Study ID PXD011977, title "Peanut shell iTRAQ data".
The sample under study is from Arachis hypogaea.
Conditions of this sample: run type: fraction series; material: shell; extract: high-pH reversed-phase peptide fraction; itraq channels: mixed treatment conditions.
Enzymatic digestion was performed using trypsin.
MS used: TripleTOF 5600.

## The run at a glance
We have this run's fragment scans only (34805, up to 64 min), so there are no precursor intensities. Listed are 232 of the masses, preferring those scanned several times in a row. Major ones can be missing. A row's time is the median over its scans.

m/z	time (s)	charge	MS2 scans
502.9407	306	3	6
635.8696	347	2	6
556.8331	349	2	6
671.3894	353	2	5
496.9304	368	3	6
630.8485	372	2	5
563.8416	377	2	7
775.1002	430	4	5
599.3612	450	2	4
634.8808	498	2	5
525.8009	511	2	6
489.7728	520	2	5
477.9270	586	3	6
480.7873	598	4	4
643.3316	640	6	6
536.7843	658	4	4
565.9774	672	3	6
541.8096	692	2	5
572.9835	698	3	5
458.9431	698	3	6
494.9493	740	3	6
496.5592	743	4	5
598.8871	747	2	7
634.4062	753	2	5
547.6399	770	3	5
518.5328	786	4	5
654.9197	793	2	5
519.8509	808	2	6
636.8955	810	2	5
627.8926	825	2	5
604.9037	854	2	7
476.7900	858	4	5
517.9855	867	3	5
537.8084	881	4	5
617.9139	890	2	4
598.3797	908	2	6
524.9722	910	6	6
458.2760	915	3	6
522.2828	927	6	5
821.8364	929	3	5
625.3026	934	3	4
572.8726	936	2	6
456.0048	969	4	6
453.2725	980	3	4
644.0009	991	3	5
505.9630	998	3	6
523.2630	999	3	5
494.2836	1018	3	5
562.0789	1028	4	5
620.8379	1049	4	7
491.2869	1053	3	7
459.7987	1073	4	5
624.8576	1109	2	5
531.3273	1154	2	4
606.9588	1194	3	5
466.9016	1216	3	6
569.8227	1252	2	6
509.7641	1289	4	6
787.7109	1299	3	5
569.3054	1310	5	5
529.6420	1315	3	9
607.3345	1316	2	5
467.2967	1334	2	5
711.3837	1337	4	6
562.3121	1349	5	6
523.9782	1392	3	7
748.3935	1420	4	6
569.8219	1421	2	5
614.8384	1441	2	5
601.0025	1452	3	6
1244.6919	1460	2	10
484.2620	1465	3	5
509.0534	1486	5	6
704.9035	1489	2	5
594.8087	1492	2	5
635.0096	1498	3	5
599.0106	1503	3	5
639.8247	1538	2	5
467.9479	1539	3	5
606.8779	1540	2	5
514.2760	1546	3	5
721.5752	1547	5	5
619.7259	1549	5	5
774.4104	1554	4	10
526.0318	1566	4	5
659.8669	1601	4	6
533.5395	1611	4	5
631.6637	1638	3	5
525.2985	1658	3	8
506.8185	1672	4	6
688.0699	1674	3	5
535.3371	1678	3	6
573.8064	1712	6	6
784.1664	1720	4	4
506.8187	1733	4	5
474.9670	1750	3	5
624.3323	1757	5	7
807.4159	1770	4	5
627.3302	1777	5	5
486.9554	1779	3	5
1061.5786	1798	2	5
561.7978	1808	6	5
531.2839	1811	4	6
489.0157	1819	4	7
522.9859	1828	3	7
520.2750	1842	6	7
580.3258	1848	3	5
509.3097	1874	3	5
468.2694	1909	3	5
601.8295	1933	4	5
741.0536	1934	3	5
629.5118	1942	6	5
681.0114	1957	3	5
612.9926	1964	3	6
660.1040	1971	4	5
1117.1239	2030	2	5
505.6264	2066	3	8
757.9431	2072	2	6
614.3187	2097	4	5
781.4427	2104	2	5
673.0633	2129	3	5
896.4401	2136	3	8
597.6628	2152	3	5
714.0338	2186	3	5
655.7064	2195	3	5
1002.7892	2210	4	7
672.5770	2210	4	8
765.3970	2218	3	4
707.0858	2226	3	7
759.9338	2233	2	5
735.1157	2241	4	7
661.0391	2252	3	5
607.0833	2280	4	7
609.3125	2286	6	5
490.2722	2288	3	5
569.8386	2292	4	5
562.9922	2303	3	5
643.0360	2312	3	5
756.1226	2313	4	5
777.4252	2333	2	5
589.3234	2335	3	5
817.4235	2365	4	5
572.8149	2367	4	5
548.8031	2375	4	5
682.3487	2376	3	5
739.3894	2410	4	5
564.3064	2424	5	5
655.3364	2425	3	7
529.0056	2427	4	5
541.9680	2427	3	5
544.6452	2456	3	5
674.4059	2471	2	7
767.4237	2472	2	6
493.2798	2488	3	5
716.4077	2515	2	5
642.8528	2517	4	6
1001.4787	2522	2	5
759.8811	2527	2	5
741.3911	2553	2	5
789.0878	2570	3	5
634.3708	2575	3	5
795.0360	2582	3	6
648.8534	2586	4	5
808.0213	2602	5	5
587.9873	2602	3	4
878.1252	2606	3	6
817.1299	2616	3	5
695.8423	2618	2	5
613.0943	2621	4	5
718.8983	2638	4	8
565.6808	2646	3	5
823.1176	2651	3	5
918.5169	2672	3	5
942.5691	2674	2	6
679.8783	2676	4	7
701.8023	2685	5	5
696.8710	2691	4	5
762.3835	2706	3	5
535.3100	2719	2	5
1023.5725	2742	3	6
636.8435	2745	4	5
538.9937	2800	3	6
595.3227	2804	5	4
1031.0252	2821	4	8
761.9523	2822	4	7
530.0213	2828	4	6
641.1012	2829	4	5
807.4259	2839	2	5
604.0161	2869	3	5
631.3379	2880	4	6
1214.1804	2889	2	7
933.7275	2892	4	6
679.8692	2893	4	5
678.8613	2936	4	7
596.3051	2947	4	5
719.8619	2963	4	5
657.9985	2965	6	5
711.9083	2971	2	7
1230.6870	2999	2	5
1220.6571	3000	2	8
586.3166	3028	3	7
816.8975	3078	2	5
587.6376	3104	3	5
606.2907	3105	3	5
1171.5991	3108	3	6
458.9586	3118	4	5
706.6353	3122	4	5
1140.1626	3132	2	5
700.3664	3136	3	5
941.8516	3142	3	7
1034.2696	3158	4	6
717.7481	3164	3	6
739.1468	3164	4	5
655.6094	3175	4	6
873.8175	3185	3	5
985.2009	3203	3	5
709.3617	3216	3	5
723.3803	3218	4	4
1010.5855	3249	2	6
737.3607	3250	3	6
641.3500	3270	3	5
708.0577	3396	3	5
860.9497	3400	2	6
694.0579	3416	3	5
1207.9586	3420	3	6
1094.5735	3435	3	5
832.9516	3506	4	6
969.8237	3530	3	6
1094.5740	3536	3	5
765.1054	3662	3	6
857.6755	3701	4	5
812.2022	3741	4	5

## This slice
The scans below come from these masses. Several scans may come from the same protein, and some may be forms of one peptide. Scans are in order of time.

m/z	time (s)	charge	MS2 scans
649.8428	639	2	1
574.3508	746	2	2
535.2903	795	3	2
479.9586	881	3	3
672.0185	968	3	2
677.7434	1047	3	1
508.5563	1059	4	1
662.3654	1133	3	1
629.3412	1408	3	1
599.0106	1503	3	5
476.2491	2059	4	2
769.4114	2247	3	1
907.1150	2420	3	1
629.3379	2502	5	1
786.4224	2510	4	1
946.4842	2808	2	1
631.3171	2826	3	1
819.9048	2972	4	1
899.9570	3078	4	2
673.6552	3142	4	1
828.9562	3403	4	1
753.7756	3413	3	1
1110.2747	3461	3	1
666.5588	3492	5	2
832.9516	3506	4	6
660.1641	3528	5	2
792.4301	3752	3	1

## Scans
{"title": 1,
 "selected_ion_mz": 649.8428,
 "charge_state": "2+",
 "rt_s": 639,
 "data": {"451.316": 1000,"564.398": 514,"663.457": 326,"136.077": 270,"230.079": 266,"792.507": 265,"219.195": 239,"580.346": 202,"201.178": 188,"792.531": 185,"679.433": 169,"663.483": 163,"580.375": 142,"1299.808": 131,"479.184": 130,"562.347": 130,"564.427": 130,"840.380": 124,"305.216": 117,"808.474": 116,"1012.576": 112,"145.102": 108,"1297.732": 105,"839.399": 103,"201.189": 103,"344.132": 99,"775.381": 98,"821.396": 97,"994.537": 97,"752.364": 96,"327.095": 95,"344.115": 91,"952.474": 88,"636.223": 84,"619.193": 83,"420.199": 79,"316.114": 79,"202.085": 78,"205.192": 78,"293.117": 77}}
Best hit: NDGGYEVIK(+304.21)
Certainty: 0.99
Also possible: none in contention
Source protein: Glutamine synthetase (Ahy_B05g075516, A0A444Z1D2)
Peak assignments: 136.077 -> Imm-Y, 202.085 -> a2, 230.079 -> b2, 327.095 -> b4-NH3, 344.115 -> b4, 451.316 -> y1, 564.398 -> y2, 619.193 -> b6-NH3, 636.223 -> b6, 663.483 -> y3, 792.507 -> y4

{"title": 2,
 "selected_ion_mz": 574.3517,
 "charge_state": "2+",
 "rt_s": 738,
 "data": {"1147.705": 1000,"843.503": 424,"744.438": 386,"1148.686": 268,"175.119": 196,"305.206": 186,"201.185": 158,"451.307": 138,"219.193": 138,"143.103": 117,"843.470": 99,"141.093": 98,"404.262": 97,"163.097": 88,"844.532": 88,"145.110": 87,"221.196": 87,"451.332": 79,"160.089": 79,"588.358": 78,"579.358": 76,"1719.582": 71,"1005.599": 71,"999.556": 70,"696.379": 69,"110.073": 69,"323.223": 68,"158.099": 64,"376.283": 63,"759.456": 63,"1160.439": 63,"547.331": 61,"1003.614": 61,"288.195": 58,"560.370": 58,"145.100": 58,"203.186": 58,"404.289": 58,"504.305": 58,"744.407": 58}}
Best hit: (+304.21)-VGVAQTLR
Certainty: 0.40
Also possible: anything else, probability 0.60
Source protein: Pyridoxal 5'-phosphate synthase-like subunit PDX1 (Ahy_B09g094862, A0A444XCB7), if the peptide is right
Peak assignments: 175.119 -> y1, 376.283 -> a1, 404.289 -> b1, 560.370 -> b3, 588.358 -> y5, 744.438 -> y7, 759.456 -> b5, 843.503 -> b6-NH3

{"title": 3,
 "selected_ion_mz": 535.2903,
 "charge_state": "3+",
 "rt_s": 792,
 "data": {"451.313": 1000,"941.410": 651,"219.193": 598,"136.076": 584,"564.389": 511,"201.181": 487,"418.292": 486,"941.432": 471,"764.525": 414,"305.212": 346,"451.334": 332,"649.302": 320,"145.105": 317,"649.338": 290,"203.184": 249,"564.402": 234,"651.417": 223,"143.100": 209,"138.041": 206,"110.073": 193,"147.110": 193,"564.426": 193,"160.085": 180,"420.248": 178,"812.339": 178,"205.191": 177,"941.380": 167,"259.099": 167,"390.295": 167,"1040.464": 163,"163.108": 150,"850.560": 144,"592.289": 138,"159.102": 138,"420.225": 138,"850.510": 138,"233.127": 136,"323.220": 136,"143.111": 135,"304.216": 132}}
Relative to scan 1, the neutral mass is about 305.18 Da heavier. Shared peaks include scan 1's y1 and y2. Shifted by that mass: scan 1's b4 to 649.302, b6 to 941.410.
Best hit: (+304.21)-N(+0.98)DGGYEVIK(+304.21)
Certainty: 0.95
Also possible: none in contention
Source protein: Glutamine synthetase (Ahy_B05g075516, A0A444Z1D2)
Peak assignments: 136.076 -> Imm-Y, 305.212 -> intact tag, 420.248 -> b1, 451.313 -> y1, 564.402 -> y2, 592.289 -> b3, 649.302 -> b4, 941.410 -> b6, 1040.464 -> b7

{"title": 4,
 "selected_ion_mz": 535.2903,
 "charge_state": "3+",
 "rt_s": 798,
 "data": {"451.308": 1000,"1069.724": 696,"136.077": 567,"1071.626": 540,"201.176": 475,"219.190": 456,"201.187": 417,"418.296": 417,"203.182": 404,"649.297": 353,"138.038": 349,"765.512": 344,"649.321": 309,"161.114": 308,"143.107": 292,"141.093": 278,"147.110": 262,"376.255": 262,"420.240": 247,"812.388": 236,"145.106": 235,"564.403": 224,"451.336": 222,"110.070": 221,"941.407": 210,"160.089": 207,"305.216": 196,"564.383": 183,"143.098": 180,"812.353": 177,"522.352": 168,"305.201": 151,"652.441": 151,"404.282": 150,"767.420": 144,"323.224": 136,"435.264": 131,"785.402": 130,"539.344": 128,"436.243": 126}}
Same precursor as scan 3 and at about the same time. Shared peaks include scan 3's b1, b6 and y2.
Best hit: (+304.21)-N(+0.98)DGGYEVIK(+304.21)
Certainty: 0.50
Also possible: anything else, probability 0.50
Source protein: Glutamine synthetase (Ahy_B05g075516, A0A444Z1D2), if the peptide is right
Peak assignments: 136.077 -> Imm-Y, 305.216 -> intact tag, 420.240 -> b1, 564.403 -> y2, 649.321 -> b4, 812.388 -> b5, 941.407 -> b6

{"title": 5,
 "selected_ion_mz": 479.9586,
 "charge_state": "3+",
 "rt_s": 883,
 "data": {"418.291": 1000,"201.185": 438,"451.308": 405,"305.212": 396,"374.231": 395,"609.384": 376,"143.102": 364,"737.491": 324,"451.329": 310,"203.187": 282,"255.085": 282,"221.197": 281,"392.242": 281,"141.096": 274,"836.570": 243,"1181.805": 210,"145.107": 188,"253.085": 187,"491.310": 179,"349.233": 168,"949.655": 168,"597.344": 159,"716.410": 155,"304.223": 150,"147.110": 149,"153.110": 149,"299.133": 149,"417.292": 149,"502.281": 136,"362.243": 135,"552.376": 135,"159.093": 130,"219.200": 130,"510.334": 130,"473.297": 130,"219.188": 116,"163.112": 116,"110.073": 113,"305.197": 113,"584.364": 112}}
Best hit: (+304.21)-IPSNLGTK(+304.21)
Certainty: 0.60
Also possible: anything else, probability 0.40
Source protein: Uncharacterized protein (Ahy_A08g037506, A0A445BR37), if the peptide is right
Peak assignments: 299.133 -> PSN internal, 305.197 -> y3(2+), 305.212 -> intact tag, 418.291 -> b1, 502.281 -> y7-NH3(2+), 552.376 -> y2, 584.364 -> b3-H2O, 609.384 -> y3, 716.410 -> b4

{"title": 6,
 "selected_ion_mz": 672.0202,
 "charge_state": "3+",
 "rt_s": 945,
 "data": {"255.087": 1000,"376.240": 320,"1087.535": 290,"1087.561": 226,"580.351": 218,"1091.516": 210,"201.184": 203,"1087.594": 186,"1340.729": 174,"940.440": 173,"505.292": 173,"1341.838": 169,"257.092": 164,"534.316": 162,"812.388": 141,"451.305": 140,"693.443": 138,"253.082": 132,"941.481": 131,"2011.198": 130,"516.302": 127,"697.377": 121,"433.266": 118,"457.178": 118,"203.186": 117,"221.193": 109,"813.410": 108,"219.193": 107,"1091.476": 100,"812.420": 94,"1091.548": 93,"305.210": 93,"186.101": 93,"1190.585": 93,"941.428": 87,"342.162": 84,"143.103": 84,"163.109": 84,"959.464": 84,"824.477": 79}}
Best hit: (+304.21)-AEPTESGDVMIEK(+304.21)
Certainty: 0.90
Also possible: none in contention
Source protein: Protein SIEVE ELEMENT OCCLUSION B (Ahy_A02g005455, A0A445E770)
Peak assignments: 305.210 -> intact tag, 505.292 -> b2, 693.443 -> y3, 824.477 -> y4, 1091.516 -> b8, 1190.585 -> b9

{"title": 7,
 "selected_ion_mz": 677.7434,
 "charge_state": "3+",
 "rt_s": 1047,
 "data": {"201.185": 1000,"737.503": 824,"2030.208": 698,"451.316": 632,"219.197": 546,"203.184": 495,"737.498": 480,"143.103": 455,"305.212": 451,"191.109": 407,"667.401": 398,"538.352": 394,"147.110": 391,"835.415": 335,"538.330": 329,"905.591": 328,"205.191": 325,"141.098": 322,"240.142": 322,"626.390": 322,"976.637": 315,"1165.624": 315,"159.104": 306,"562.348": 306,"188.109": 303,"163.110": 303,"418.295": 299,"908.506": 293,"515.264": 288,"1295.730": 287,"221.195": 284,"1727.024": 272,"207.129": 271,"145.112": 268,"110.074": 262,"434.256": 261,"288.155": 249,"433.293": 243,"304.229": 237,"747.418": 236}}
Best hit: (+304.21)-K(+304.21)PAAFAGIESK(+304.21)
Certainty: 0.99
Also possible: none in contention
Source protein: allantoinase (Ahy_B10g101038, A0A444WYF6)
Peak assignments: 305.212 -> intact tag, 451.316 -> y1, 538.352 -> y2, 562.348 -> b5(2+), 626.390 -> b7(2+), 667.401 -> y3, 737.503 -> b1, 905.591 -> b3, 976.637 -> b4

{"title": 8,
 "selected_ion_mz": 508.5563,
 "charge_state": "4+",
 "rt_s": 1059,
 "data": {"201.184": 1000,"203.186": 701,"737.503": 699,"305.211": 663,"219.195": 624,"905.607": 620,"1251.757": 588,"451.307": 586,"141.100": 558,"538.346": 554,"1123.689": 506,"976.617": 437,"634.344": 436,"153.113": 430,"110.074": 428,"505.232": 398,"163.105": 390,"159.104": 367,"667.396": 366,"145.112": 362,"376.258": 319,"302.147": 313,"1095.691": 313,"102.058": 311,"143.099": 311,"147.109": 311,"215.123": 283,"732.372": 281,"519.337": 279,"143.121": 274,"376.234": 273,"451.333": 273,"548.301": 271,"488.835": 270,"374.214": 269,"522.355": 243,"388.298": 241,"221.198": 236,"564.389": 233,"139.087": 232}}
The same neutral mass as scan 7, at another charge and at about the same time. Shared peaks include that scan's b1, b3, b4, y1, y2 and y3.
Best hit: (+304.21)-K(+304.21)PAAFAGIESK(+304.21)
Certainty: 0.99
Also possible: none in contention
Source protein: allantoinase (Ahy_B10g101038, A0A444WYF6)
Peak assignments: 305.211 -> intact tag, 451.307 -> y1, 538.346 -> y2, 667.396 -> y3, 737.503 -> b1, 905.607 -> b3, 976.617 -> b4, 1123.689 -> b5, 1251.757 -> b7

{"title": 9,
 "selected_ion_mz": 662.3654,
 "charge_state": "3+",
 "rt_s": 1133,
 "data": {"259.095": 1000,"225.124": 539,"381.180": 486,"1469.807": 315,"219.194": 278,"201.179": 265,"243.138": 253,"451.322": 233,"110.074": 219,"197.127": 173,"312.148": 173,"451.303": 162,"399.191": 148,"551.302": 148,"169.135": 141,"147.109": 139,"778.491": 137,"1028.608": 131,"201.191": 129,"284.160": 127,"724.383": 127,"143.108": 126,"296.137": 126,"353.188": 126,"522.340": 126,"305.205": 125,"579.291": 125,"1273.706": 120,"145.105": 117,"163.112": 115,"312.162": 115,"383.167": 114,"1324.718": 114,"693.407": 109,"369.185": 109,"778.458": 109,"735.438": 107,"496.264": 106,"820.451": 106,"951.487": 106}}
Best hit: (+42.01)-SISSVPVSSAHLQQAK(+304.21)
Certainty: 0.65
Also possible: anything else, probability 0.35
Source protein: Protein SIEVE ELEMENT OCCLUSION B (Ahy_A02g005455, A0A445E770), if the peptide is right
Peak assignments: 225.124 -> b2-H2O, 243.138 -> b2, 284.160 -> SVP internal, 312.148 -> b3-H2O, 383.167 -> SSAH internal, 399.191 -> b4-H2O, 451.322 -> y1, 778.458 -> y4, 1028.608 -> y6, 1273.706 -> y9, 1469.807 -> y11

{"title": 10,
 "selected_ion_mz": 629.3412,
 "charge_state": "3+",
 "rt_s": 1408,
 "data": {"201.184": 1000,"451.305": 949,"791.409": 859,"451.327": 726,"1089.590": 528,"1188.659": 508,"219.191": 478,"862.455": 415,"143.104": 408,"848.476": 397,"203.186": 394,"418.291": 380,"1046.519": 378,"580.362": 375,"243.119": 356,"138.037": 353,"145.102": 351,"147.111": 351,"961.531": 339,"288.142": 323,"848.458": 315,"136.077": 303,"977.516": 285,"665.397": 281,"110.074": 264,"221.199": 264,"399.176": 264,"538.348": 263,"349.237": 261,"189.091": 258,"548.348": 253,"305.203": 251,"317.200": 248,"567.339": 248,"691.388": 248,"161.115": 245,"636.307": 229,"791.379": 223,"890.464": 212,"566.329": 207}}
Best hit: (+304.21)-EIEDVSSLEEK(+304.21)
Certainty: 0.85
Also possible: anything else, probability 0.15
Source protein: Dynamin-type G domain-containing protein (Ahy_A03g010531, A0A445DML0)
Peak assignments: 451.327 -> y1, 580.362 -> y2, 691.388 -> y3-H2O, 791.409 -> b4, 890.464 -> b5, 977.516 -> b6, 1046.519 -> b7-H2O

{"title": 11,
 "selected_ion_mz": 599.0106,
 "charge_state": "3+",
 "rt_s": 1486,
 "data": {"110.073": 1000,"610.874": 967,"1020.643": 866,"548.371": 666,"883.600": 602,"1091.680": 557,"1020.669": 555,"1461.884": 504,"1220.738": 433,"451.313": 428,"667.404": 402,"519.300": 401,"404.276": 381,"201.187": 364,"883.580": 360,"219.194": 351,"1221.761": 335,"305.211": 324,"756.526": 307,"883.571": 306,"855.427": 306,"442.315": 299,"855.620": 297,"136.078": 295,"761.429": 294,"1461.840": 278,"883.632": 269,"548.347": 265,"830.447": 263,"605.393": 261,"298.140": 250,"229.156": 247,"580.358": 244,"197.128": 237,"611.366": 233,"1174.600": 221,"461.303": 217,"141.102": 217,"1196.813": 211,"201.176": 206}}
Best hit: (+304.21)-RPLIVHAEIQLDS
Certainty: 0.95
Also possible: none in contention
Source protein: allantoinase (Ahy_B10g101038, A0A444WYF6)
Peak assignments: 110.073 -> Imm-H, 305.211 -> intact tag, 610.874 -> b8(2+), 667.404 -> b9(2+), 883.600 -> b5, 1020.669 -> b6, 1091.680 -> b7, 1220.738 -> b8, 1461.884 -> b10

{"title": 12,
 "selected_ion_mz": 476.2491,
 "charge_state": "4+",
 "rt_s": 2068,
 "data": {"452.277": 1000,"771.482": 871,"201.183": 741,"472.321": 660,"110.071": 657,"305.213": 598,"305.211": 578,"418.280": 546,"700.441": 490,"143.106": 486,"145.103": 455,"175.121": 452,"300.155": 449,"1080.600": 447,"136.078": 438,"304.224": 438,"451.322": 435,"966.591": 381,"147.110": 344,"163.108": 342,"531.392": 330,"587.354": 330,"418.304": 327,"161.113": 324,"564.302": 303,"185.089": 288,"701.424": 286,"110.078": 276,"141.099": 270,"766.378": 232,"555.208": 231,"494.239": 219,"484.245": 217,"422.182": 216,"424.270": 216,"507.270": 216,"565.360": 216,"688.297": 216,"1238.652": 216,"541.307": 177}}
Best hit: (+304.21)-FPN(+0.98)GTN(+0.98)GHALDILAR
Certainty: 0.85
Also possible: (+304.21)-FPNGTN(+0.98)GHALDILAR picked at isotope +1, probability 0.05
Deamidation and a 13C precursor both add about 1 Da.
Source protein: Xaa-Pro aminopeptidase P (Ahy_B05g079414, A0A444Z9S5)
Peak assignments (best match): 110.071 -> Imm-H, 175.121 -> y1, 300.155 -> ALD internal, 305.213 -> intact tag, 452.277 -> b1, 472.321 -> y4, 484.245 -> y14(3+), 587.354 -> y5, 700.441 -> y6, 771.482 -> y7, 1080.600 -> y10, 1238.652 -> y12

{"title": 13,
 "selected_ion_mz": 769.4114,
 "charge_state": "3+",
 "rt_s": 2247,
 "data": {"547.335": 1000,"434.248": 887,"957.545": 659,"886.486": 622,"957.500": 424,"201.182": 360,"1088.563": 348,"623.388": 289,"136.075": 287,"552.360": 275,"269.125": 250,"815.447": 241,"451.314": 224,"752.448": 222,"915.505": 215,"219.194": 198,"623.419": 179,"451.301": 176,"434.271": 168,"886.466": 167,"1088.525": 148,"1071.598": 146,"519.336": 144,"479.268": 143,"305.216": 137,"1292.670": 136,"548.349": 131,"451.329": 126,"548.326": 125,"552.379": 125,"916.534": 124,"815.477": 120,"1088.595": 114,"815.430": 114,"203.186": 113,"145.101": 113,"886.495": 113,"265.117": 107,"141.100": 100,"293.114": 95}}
Best hit: (+304.21)-EIPGNAAMFGVYEATK(+304.21)
Certainty: 0.99
Also possible: none in contention
Source protein: Mitochondrial carnitine/acylcarnitine carrier-like protein (Ahy_Scaffold1g107446, A0A444WVX3)
Peak assignments: 136.075 -> Imm-Y, 265.117 -> YE-CO internal, 269.125 -> PGN internal, 293.114 -> YE internal, 434.248 -> b1, 451.314 -> y1, 519.336 -> a2, 547.335 -> b2, 552.360 -> y2, 623.388 -> y3, 752.448 -> y4, 815.447 -> b5, 886.495 -> b6, 915.505 -> y5, 957.545 -> b7, 1071.598 -> y7, 1088.563 -> b8, 1292.670 -> b10

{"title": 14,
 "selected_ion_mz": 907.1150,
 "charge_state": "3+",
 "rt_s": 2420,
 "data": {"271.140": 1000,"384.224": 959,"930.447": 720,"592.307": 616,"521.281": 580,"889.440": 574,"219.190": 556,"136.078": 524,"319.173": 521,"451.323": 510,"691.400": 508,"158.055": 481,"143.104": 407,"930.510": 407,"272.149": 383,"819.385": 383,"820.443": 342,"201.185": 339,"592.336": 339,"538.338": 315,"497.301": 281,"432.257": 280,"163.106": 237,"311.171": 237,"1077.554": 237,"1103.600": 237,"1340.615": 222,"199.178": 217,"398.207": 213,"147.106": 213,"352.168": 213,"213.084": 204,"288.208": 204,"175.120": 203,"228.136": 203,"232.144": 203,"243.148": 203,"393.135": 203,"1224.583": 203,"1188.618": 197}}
Best hit: (+304.21)-TDAVESPVNYDFFGGQQQLSGR
Certainty: 0.90
Also possible: none in contention
Source protein: Uncharacterized protein (Ahy_A01g000176, A0A445EJI4)
Peak assignments: 136.078 -> Imm-Y, 175.120 -> y1, 232.144 -> y2, 272.149 -> y5-NH3(2+), 319.173 -> y3, 352.168 -> FFG internal, 398.207 -> SPVN internal, 432.257 -> y4, 592.336 -> b3, 691.400 -> b4, 820.443 -> b5, 1077.554 -> y10, 1103.600 -> b8

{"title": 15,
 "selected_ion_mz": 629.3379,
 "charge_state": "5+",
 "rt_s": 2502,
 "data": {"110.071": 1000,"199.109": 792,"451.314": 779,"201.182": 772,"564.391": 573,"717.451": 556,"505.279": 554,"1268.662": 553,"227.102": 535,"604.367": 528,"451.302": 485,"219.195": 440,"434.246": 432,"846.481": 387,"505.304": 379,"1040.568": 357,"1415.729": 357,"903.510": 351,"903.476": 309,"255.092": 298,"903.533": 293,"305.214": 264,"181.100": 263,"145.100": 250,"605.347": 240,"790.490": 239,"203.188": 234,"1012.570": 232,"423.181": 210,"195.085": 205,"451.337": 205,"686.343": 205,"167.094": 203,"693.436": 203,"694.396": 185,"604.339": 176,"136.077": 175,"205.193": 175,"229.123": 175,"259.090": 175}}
Best hit: (+304.21)-EAVLEGHIDFLTSDHSPTVPELK(+304.21)
Certainty: 0.99
Also possible: none in contention
Source protein: allantoinase (Ahy_B10g101038, A0A444WYF6)
Peak assignments: 110.071 -> Imm-H, 195.085 -> GH internal, 227.102 -> PE internal, 434.246 -> b1, 451.314 -> y1, 505.279 -> y11(3+), 564.391 -> y2, 604.367 -> b3, 693.436 -> y3, 717.451 -> b4, 790.490 -> y4, 846.481 -> b5, 903.510 -> b6, 1012.570 -> a7, 1040.568 -> b7, 1268.662 -> b9, 1415.729 -> b10

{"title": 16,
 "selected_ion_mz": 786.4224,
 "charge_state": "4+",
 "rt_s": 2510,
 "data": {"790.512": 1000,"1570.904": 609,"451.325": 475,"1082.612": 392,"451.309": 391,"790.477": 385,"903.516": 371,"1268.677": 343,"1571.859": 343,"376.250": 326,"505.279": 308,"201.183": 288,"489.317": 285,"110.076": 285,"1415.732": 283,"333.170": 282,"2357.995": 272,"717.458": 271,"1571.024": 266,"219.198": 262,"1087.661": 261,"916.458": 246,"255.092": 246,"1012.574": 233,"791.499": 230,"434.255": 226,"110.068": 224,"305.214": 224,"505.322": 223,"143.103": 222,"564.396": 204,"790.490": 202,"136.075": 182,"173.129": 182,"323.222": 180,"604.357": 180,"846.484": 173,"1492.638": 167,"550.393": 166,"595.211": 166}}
Same neutral mass as scan 15, in a different charge state and at about the same time. Shared peaks include that scan's b5, b6, b9, b10, y1, y2, y4 and y11(3+).
Best hit: (+304.21)-EAVLEGHIDFLTSDHSPTVPELK(+304.21)
Certainty: 0.99
Also possible: none in contention
Source protein: allantoinase (Ahy_B10g101038, A0A444WYF6)
Peak assignments: 305.214 -> intact tag, 434.255 -> b1, 451.325 -> y1, 505.279 -> y11(3+), 564.396 -> y2, 604.357 -> b3, 717.458 -> b4, 790.490 -> y4, 846.484 -> b5, 903.516 -> b6, 916.458 -> b14(2+), 1087.661 -> y7, 1268.677 -> b9, 1415.732 -> b10

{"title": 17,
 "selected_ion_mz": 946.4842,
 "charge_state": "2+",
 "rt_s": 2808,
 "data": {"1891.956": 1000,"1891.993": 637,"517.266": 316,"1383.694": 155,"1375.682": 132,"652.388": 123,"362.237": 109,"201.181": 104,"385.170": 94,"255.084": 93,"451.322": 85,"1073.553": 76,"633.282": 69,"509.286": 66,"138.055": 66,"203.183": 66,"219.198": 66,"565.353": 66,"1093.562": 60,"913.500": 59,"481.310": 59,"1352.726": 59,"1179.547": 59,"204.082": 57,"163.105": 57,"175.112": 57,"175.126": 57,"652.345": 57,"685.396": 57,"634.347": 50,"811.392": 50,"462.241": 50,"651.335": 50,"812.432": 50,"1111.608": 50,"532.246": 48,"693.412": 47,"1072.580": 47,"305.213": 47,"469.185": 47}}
Best hit: (+304.21)-GFGFVTFAEDGVADR
Certainty: 0.90
Also possible: none in contention
Source protein: RRM domain-containing protein (Ahy_B05g079566, A0A444ZAA2)
Peak assignments: 362.237 -> b1, 481.310 -> a2, 517.266 -> y5, 532.246 -> y10-NH3(2+), 913.500 -> b6, 1179.547 -> y11, 1375.682 -> b10

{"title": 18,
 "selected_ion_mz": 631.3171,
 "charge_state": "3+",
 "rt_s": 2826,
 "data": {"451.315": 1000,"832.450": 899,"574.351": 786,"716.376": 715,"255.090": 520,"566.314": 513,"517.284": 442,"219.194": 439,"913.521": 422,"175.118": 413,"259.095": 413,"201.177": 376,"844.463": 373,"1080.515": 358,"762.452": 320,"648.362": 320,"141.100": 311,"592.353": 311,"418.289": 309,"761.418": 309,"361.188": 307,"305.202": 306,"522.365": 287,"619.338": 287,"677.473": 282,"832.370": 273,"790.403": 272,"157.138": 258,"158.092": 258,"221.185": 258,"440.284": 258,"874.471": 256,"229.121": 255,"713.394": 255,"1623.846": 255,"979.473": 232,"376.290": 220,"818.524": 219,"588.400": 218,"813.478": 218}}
Best hit: (+304.21)-GFGFVTFAEDGVADR
Certainty: 0.99
Also possible: none in contention
Source protein: RRM domain-containing protein (Ahy_B05g079566, A0A444ZAA2)
Peak assignments: 158.092 -> y1-NH3, 175.118 -> y1, 361.188 -> y3, 566.314 -> b3, 713.394 -> b4, 832.370 -> y8, 913.521 -> b6, 1080.515 -> y10

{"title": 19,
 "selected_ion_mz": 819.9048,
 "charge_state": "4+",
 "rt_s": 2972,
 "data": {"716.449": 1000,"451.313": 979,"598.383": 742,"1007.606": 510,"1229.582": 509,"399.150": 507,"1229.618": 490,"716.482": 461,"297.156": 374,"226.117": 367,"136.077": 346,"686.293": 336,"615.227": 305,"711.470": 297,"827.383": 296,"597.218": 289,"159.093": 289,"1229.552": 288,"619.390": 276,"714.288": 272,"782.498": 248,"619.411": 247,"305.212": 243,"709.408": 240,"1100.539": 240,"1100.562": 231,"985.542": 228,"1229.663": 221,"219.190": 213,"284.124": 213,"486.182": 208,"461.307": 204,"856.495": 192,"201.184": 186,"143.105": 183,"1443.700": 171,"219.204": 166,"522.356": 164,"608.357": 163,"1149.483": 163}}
Best hit: WNYDGSSTGQAPGEDSEVILYPQAIFK(+304.21)
Certainty: 0.60
Also possible: anything else, probability 0.40
Source protein: Glutamine synthetase (Ahy_B05g075516, A0A444Z1D2), if the peptide is right
Peak assignments: 136.077 -> Imm-Y, 159.093 -> Imm-W, 226.117 -> APG internal, 284.124 -> PGE internal, 305.212 -> intact tag, 399.150 -> PGED internal, 451.313 -> y1, 486.182 -> PGEDS internal, 598.383 -> y2, 711.470 -> y3, 782.498 -> y4, 856.495 -> y12(2+), 1007.606 -> y6

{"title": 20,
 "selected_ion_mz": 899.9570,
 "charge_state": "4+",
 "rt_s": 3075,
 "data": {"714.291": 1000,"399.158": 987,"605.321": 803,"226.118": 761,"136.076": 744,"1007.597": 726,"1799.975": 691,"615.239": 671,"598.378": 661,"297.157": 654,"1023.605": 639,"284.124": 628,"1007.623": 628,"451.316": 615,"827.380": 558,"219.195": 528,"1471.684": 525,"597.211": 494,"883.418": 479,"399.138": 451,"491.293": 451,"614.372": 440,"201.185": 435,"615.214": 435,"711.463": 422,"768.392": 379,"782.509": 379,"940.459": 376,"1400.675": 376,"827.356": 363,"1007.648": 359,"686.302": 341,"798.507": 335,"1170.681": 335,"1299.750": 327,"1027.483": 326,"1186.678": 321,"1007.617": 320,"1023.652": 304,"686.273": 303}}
Best hit: (+304.21)-WNYDGSSTGQAPGEDSEVILYP(+15.99)QAIFK(+304.21)
Certainty: 0.35
Also possible: (+304.21)-WNYDGSSTGQAP(+15.99)GEDSEVILYPQAIFK(+304.21), probability 0.35; anything else, probability 0.30
The site of the modification is ambiguous.
Source protein: Glutamine synthetase (Ahy_B05g075516, A0A444Z1D2), if the peptide is right
Peak assignments (best match): 136.076 -> Imm-Y, 226.118 -> APG internal, 284.124 -> PGE internal, 451.316 -> y1, 491.293 -> b1, 598.378 -> y2, 605.321 -> b2, 711.463 -> y3, 768.392 -> b3, 782.509 -> y4, 883.418 -> b4, 940.459 -> b5, 1023.605 -> y6, 1027.483 -> b6, 1186.678 -> y7, 1299.750 -> y8, 1471.684 -> b11

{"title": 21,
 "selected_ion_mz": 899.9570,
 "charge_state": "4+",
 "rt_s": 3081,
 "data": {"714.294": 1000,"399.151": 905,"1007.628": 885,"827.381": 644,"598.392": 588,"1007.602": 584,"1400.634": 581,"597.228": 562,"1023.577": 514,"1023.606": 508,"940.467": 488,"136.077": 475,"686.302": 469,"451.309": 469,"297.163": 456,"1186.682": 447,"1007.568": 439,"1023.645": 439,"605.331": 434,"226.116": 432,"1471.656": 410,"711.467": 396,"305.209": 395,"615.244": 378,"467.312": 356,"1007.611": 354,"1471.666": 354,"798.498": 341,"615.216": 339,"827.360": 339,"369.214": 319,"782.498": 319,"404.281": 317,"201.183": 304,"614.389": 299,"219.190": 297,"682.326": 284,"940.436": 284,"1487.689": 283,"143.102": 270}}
Best hit: (+304.21)-WNYDGSSTGQAP(+15.99)GEDSEVILYPQAIFK(+304.21)
Certainty: 0.25
Also possible: (+304.21)-WNYDGSSTGQAPGEDSEVILYP(+15.99)QAIFK(+304.21), probability 0.15; anything else, probability 0.60
The site of the modification is ambiguous.
Source protein: Glutamine synthetase (Ahy_B05g075516, A0A444Z1D2), if the peptide is right
Peak assignments (best match): 136.077 -> Imm-Y, 305.209 -> intact tag, 451.309 -> y1, 598.392 -> y2, 605.331 -> b2, 711.467 -> y3, 782.498 -> y4, 940.436 -> b5, 1007.611 -> y6, 1400.634 -> b10, 1471.666 -> b11

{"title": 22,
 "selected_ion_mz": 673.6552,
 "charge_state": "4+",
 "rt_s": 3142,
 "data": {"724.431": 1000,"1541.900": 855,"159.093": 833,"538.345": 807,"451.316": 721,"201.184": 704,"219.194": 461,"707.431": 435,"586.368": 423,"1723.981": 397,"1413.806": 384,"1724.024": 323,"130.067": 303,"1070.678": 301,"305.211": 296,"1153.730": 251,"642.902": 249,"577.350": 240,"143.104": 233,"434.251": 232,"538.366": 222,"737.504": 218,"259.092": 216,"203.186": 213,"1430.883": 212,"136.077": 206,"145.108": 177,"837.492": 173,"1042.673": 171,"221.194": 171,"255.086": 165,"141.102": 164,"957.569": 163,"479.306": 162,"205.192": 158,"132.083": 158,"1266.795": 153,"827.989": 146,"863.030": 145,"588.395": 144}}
Best hit: (+304.21)-K(+304.21)YGLTLEQLSLLWSK(+304.21)
Certainty: 0.99
Also possible: none in contention
Source protein: allantoinase (Ahy_B10g101038, A0A444WYF6)
Peak assignments: 136.077 -> Imm-Y, 159.093 -> Imm-W, 305.211 -> intact tag, 451.316 -> y1, 479.306 -> b3(2+), 538.345 -> y2, 586.368 -> b5(2+), 642.902 -> b6(2+), 707.431 -> b7(2+), 724.431 -> y3, 737.504 -> b1, 827.989 -> b9(2+), 1070.678 -> b4, 1153.730 -> b5-H2O, 1266.795 -> b6-H2O, 1541.900 -> b8, 1724.024 -> b10-H2O

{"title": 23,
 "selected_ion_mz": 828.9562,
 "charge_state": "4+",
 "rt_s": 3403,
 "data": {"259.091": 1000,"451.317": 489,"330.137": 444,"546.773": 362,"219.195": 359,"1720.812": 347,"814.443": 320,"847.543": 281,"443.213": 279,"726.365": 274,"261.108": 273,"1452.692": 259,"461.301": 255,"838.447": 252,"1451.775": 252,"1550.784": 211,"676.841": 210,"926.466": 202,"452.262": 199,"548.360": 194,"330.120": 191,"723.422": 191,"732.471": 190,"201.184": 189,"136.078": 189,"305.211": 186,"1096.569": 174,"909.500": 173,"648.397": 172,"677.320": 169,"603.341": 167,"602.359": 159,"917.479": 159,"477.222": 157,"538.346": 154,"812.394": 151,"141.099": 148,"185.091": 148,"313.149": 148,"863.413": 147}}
Best hit: (+304.21)-RPASNM(+15.99)DPYVVTSLIADTTILWK(+304.21)P
Certainty: 0.90
Also possible: none in contention
Source protein: Glutamine synthetase (Ahy_B05g075516, A0A444Z1D2)
Peak assignments: 136.078 -> Imm-Y, 305.211 -> intact tag, 546.773 -> b7(2+), 676.841 -> b9(2+), 726.365 -> b10(2+), 847.543 -> y4, 917.479 -> b14-H2O(2+), 926.466 -> b14(2+), 1550.784 -> b11

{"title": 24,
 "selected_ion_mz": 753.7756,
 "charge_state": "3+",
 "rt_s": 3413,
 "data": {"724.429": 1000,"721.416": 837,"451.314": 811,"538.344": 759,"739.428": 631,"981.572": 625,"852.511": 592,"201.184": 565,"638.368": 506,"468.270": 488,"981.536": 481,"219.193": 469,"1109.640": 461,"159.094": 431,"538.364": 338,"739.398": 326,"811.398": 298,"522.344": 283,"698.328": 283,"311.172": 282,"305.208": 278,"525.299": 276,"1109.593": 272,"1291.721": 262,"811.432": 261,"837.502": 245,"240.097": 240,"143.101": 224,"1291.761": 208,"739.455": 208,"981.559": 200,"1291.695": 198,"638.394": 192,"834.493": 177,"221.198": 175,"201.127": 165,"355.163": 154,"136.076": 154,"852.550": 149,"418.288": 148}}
Against scan 22, the neutral mass is about 432.29 Da lighter. Shared peaks include that scan's y1, y2 and y3. Shifted by that mass: scan 22's b8 to 1109.593 (b7 here).
Best hit: (+304.21)-YGLTLEQLSLLWSK(+304.21)
Certainty: 0.99
Also possible: none in contention
Source protein: allantoinase (Ahy_B10g101038, A0A444WYF6)
Peak assignments: 136.076 -> Imm-Y, 159.094 -> Imm-W, 305.208 -> intact tag, 451.314 -> y1, 468.270 -> b1, 525.299 -> b2, 538.344 -> y2, 638.368 -> b3, 721.416 -> b4-H2O, 724.429 -> y3, 739.428 -> b4, 834.493 -> b5-H2O, 837.502 -> y4, 852.511 -> b5, 981.559 -> b6, 1109.593 -> b7, 1291.721 -> b9-H2O

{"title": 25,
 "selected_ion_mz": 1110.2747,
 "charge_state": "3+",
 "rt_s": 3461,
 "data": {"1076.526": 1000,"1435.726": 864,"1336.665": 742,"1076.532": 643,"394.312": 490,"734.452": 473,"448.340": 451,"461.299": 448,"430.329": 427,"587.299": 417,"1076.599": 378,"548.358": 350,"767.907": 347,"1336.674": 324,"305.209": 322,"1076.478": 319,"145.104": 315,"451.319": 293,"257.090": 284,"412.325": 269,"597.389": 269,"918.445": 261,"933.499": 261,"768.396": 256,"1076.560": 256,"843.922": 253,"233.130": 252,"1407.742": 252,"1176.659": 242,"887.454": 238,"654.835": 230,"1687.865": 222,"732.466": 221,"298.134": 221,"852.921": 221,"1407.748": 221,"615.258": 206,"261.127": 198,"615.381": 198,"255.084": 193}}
Best hit: (+304.21)-RPASNMDPYVVTSMIAETTILWK(+304.21)P
Certainty: 0.90
Also possible: none in contention
Source protein: a variant or close relative of Glutamine synthetase (Ahy_B05g075516, A0A444Z1D2)
Peak assignments: 587.299 -> b8(2+), 732.466 -> LWK(+304.21) internal, 734.452 -> y3, 767.907 -> b11(2+), 852.921 -> b13-H2O(2+), 918.445 -> b14-H2O(2+), 1076.532 -> b7, 1336.665 -> b9, 1407.742 -> a10, 1435.726 -> b10

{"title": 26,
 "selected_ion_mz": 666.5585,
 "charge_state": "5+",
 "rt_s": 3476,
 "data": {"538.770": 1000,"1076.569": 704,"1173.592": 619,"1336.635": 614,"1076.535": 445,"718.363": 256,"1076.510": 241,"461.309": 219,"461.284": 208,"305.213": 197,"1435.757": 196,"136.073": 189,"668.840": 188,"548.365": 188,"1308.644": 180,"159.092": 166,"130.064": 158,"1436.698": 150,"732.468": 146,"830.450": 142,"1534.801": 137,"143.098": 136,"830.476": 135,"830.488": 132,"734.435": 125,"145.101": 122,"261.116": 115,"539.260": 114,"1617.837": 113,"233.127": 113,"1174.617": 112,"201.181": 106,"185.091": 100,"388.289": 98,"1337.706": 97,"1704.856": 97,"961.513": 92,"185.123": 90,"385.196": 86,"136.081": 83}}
Best hit: (+304.21)-RPASNMDPYVVTSMIAETTILWK(+304.21)P
Certainty: 0.90
Also possible: none in contention
Source protein: a variant or close relative of Glutamine synthetase (Ahy_B05g075516, A0A444Z1D2)
Peak assignments: 136.073 -> Imm-Y, 159.092 -> Imm-W, 305.213 -> intact tag, 461.309 -> b1, 538.770 -> b7(2+), 548.365 -> y2, 668.840 -> b9(2+), 718.363 -> b10(2+), 732.468 -> LWK(+304.21) internal, 734.435 -> y3, 830.476 -> b5, 830.488 -> y4-NH3, 961.513 -> b6, 1076.535 -> b7, 1173.592 -> b8, 1336.635 -> b9, 1534.801 -> b11, 1617.837 -> b12-H2O, 1704.856 -> b13-H2O

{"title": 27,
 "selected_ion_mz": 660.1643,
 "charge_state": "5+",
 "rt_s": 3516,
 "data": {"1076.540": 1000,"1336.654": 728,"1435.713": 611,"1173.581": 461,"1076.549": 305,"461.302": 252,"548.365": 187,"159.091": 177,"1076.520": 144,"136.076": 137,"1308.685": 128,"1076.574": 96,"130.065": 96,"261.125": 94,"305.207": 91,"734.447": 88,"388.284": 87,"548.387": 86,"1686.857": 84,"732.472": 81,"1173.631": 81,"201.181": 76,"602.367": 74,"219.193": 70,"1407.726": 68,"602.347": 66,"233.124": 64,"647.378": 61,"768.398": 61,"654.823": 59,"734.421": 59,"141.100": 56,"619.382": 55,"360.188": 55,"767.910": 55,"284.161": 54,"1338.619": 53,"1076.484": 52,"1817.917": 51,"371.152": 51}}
Best hit: (+304.21)-RPASNMDPYVVTSLIADTTILWK(+304.21)P
Certainty: 0.90
Also possible: none in contention
Source protein: Glutamine synthetase (Ahy_B05g075516, A0A444Z1D2)
Peak assignments: 136.076 -> Imm-Y, 159.091 -> Imm-W, 360.188 -> PYV internal, 461.302 -> b1, 548.365 -> y2, 619.382 -> WK(+304.21) internal, 734.447 -> y3, 767.910 -> b11(2+), 1076.549 -> b7, 1173.581 -> b8, 1336.654 -> b9, 1407.726 -> a10, 1435.713 -> b10, 1817.917 -> b14-H2O

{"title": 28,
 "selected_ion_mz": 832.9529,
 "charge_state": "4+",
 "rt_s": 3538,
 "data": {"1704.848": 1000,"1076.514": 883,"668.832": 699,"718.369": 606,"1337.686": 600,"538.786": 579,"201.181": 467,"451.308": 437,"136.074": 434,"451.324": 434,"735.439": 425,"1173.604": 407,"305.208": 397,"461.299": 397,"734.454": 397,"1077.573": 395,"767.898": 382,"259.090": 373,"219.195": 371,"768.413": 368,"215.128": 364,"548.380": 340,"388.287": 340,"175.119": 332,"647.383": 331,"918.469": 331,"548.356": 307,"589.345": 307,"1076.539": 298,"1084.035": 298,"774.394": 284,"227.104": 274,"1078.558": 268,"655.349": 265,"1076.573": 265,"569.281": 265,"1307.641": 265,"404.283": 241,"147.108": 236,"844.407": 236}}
Same neutral mass as scan 25, at another charge. Recurring here: scan 25's b7, b11(2+) and y3.
Best hit: (+304.21)-RPASNMDPYVVTSMIAETTILWK(+304.21)P
Certainty: 0.90
Also possible: none in contention
Source protein: a variant or close relative of Glutamine synthetase (Ahy_B05g075516, A0A444Z1D2)
Peak assignments: 136.074 -> Imm-Y, 538.786 -> b7(2+), 548.380 -> y2, 668.832 -> b9(2+), 718.369 -> b10(2+), 734.454 -> y3, 767.898 -> b11(2+), 918.469 -> b14-H2O(2+), 1076.539 -> b7, 1084.035 -> b17(2+), 1173.604 -> b8, 1704.848 -> b13-H2O

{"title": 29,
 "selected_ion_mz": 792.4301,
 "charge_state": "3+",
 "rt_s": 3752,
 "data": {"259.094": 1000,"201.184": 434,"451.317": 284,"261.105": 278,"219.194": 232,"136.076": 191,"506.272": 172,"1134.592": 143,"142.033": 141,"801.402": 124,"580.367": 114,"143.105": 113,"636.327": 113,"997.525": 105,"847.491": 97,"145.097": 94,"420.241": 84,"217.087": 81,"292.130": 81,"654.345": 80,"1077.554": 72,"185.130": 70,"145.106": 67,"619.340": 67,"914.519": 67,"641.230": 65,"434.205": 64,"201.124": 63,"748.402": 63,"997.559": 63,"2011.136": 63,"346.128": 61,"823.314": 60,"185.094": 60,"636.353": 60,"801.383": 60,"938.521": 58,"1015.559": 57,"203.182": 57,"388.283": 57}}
Best hit: (+304.21)-DFSFLTILGTEVELPFSR
Certainty: 0.90
Also possible: none in contention
Source protein: Protein TIC 214 (ycf1, A0A1C7D2B7)
Peak assignments: 420.241 -> b1, 506.272 -> y4, 636.327 -> b3-H2O, 654.345 -> b3, 748.402 -> y6, 801.402 -> b4, 997.525 -> b6-H2O, 1015.559 -> b6, 1077.554 -> y9, 1134.592 -> y10

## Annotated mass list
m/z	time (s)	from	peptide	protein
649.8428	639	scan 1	NDGGYEVIK(+304.21)	Glutamine synthetase (A0A444Z1D2)
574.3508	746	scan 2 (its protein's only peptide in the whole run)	(+304.21)-VGVAQTLR (only a guess)	Pyridoxal 5'-phosphate synthase-like subunit PDX1 (A0A444XCB7), if the peptide is right (rests on one peptide)
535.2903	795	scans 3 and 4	(+304.21)-N(+0.98)DGGYEVIK(+304.21)	Glutamine synthetase (A0A444Z1D2)
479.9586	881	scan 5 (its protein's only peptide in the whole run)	(+304.21)-IPSNLGTK(+304.21) (uncertain)	Uncharacterized protein (A0A445BR37), if the peptide is right (rests on one peptide)
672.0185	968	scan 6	(+304.21)-AEPTESGDVMIEK(+304.21)	Protein SIEVE ELEMENT OCCLUSION B (A0A445E770)
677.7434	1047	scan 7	(+304.21)-K(+304.21)PAAFAGIESK(+304.21)	allantoinase (A0A444WYF6)
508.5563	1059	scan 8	(+304.21)-K(+304.21)PAAFAGIESK(+304.21)	allantoinase (A0A444WYF6)
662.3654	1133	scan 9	(+42.01)-SISSVPVSSAHLQQAK(+304.21) (uncertain)	Protein SIEVE ELEMENT OCCLUSION B (A0A445E770), if the peptide is right
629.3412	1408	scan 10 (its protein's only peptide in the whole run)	(+304.21)-EIEDVSSLEEK(+304.21)	Dynamin-type G domain-containing protein (A0A445DML0) (rests on one peptide)
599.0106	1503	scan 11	(+304.21)-RPLIVHAEIQLDS	allantoinase (A0A444WYF6)
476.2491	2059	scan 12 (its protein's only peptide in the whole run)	(+304.21)-FPN(+0.98)GTN(+0.98)GHALDILAR	Xaa-Pro aminopeptidase P (A0A444Z9S5) (rests on one peptide)
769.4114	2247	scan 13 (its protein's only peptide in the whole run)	(+304.21)-EIPGNAAMFGVYEATK(+304.21)	Mitochondrial carnitine/acylcarnitine carrier-like protein (A0A444WVX3) (rests on one peptide)
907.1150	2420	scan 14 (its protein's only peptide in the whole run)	(+304.21)-TDAVESPVNYDFFGGQQQLSGR	Uncharacterized protein (A0A445EJI4) (rests on one peptide)
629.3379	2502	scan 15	(+304.21)-EAVLEGHIDFLTSDHSPTVPELK(+304.21)	allantoinase (A0A444WYF6)
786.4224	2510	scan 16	(+304.21)-EAVLEGHIDFLTSDHSPTVPELK(+304.21)	allantoinase (A0A444WYF6)
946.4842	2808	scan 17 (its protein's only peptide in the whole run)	(+304.21)-GFGFVTFAEDGVADR	RRM domain-containing protein (A0A444ZAA2) (rests on one peptide)
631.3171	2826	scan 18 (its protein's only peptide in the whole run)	(+304.21)-GFGFVTFAEDGVADR	RRM domain-containing protein (A0A444ZAA2) (rests on one peptide)
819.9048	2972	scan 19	WNYDGSSTGQAPGEDSEVILYPQAIFK(+304.21) (uncertain)	Glutamine synthetase (A0A444Z1D2), if the peptide is right
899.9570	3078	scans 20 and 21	(+304.21)-WNYDGSSTGQAPGEDSEVILYP(+15.99)QAIFK(+304.21) (only a guess)	Glutamine synthetase (A0A444Z1D2), if the peptide is right
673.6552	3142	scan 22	(+304.21)-K(+304.21)YGLTLEQLSLLWSK(+304.21)	allantoinase (A0A444WYF6)
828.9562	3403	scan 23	(+304.21)-RPASNM(+15.99)DPYVVTSLIADTTILWK(+304.21)P	Glutamine synthetase (A0A444Z1D2)
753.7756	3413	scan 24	(+304.21)-YGLTLEQLSLLWSK(+304.21)	allantoinase (A0A444WYF6)
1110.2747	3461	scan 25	(+304.21)-RPASNMDPYVVTSMIAETTILWK(+304.21)P	a variant or close relative of Glutamine synthetase (A0A444Z1D2)
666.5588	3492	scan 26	(+304.21)-RPASNMDPYVVTSMIAETTILWK(+304.21)P	a variant or close relative of Glutamine synthetase (A0A444Z1D2)
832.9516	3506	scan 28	(+304.21)-RPASNMDPYVVTSMIAETTILWK(+304.21)P	a variant or close relative of Glutamine synthetase (A0A444Z1D2)
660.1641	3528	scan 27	(+304.21)-RPASNMDPYVVTSLIADTTILWK(+304.21)P	Glutamine synthetase (A0A444Z1D2)
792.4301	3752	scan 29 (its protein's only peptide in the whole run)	(+304.21)-DFSFLTILGTEVELPFSR	ycf1 (rests on one peptide)

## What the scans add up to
- Scans 1, 3, 23, 25, 26, 27 and 28: 3 peptides of Glutamine synthetase (Ahy_B05g075516, A0A444Z1D2) or of its close relatives. Scans 4, 19, 20 and 21 may belong here too.
- Scans 7, 8, 11, 15, 16, 22 and 24: 5 peptides of allantoinase (Ahy_B10g101038, A0A444WYF6). These scans cover residues 234-246, 363-385 and 415-440 of its 515 residues.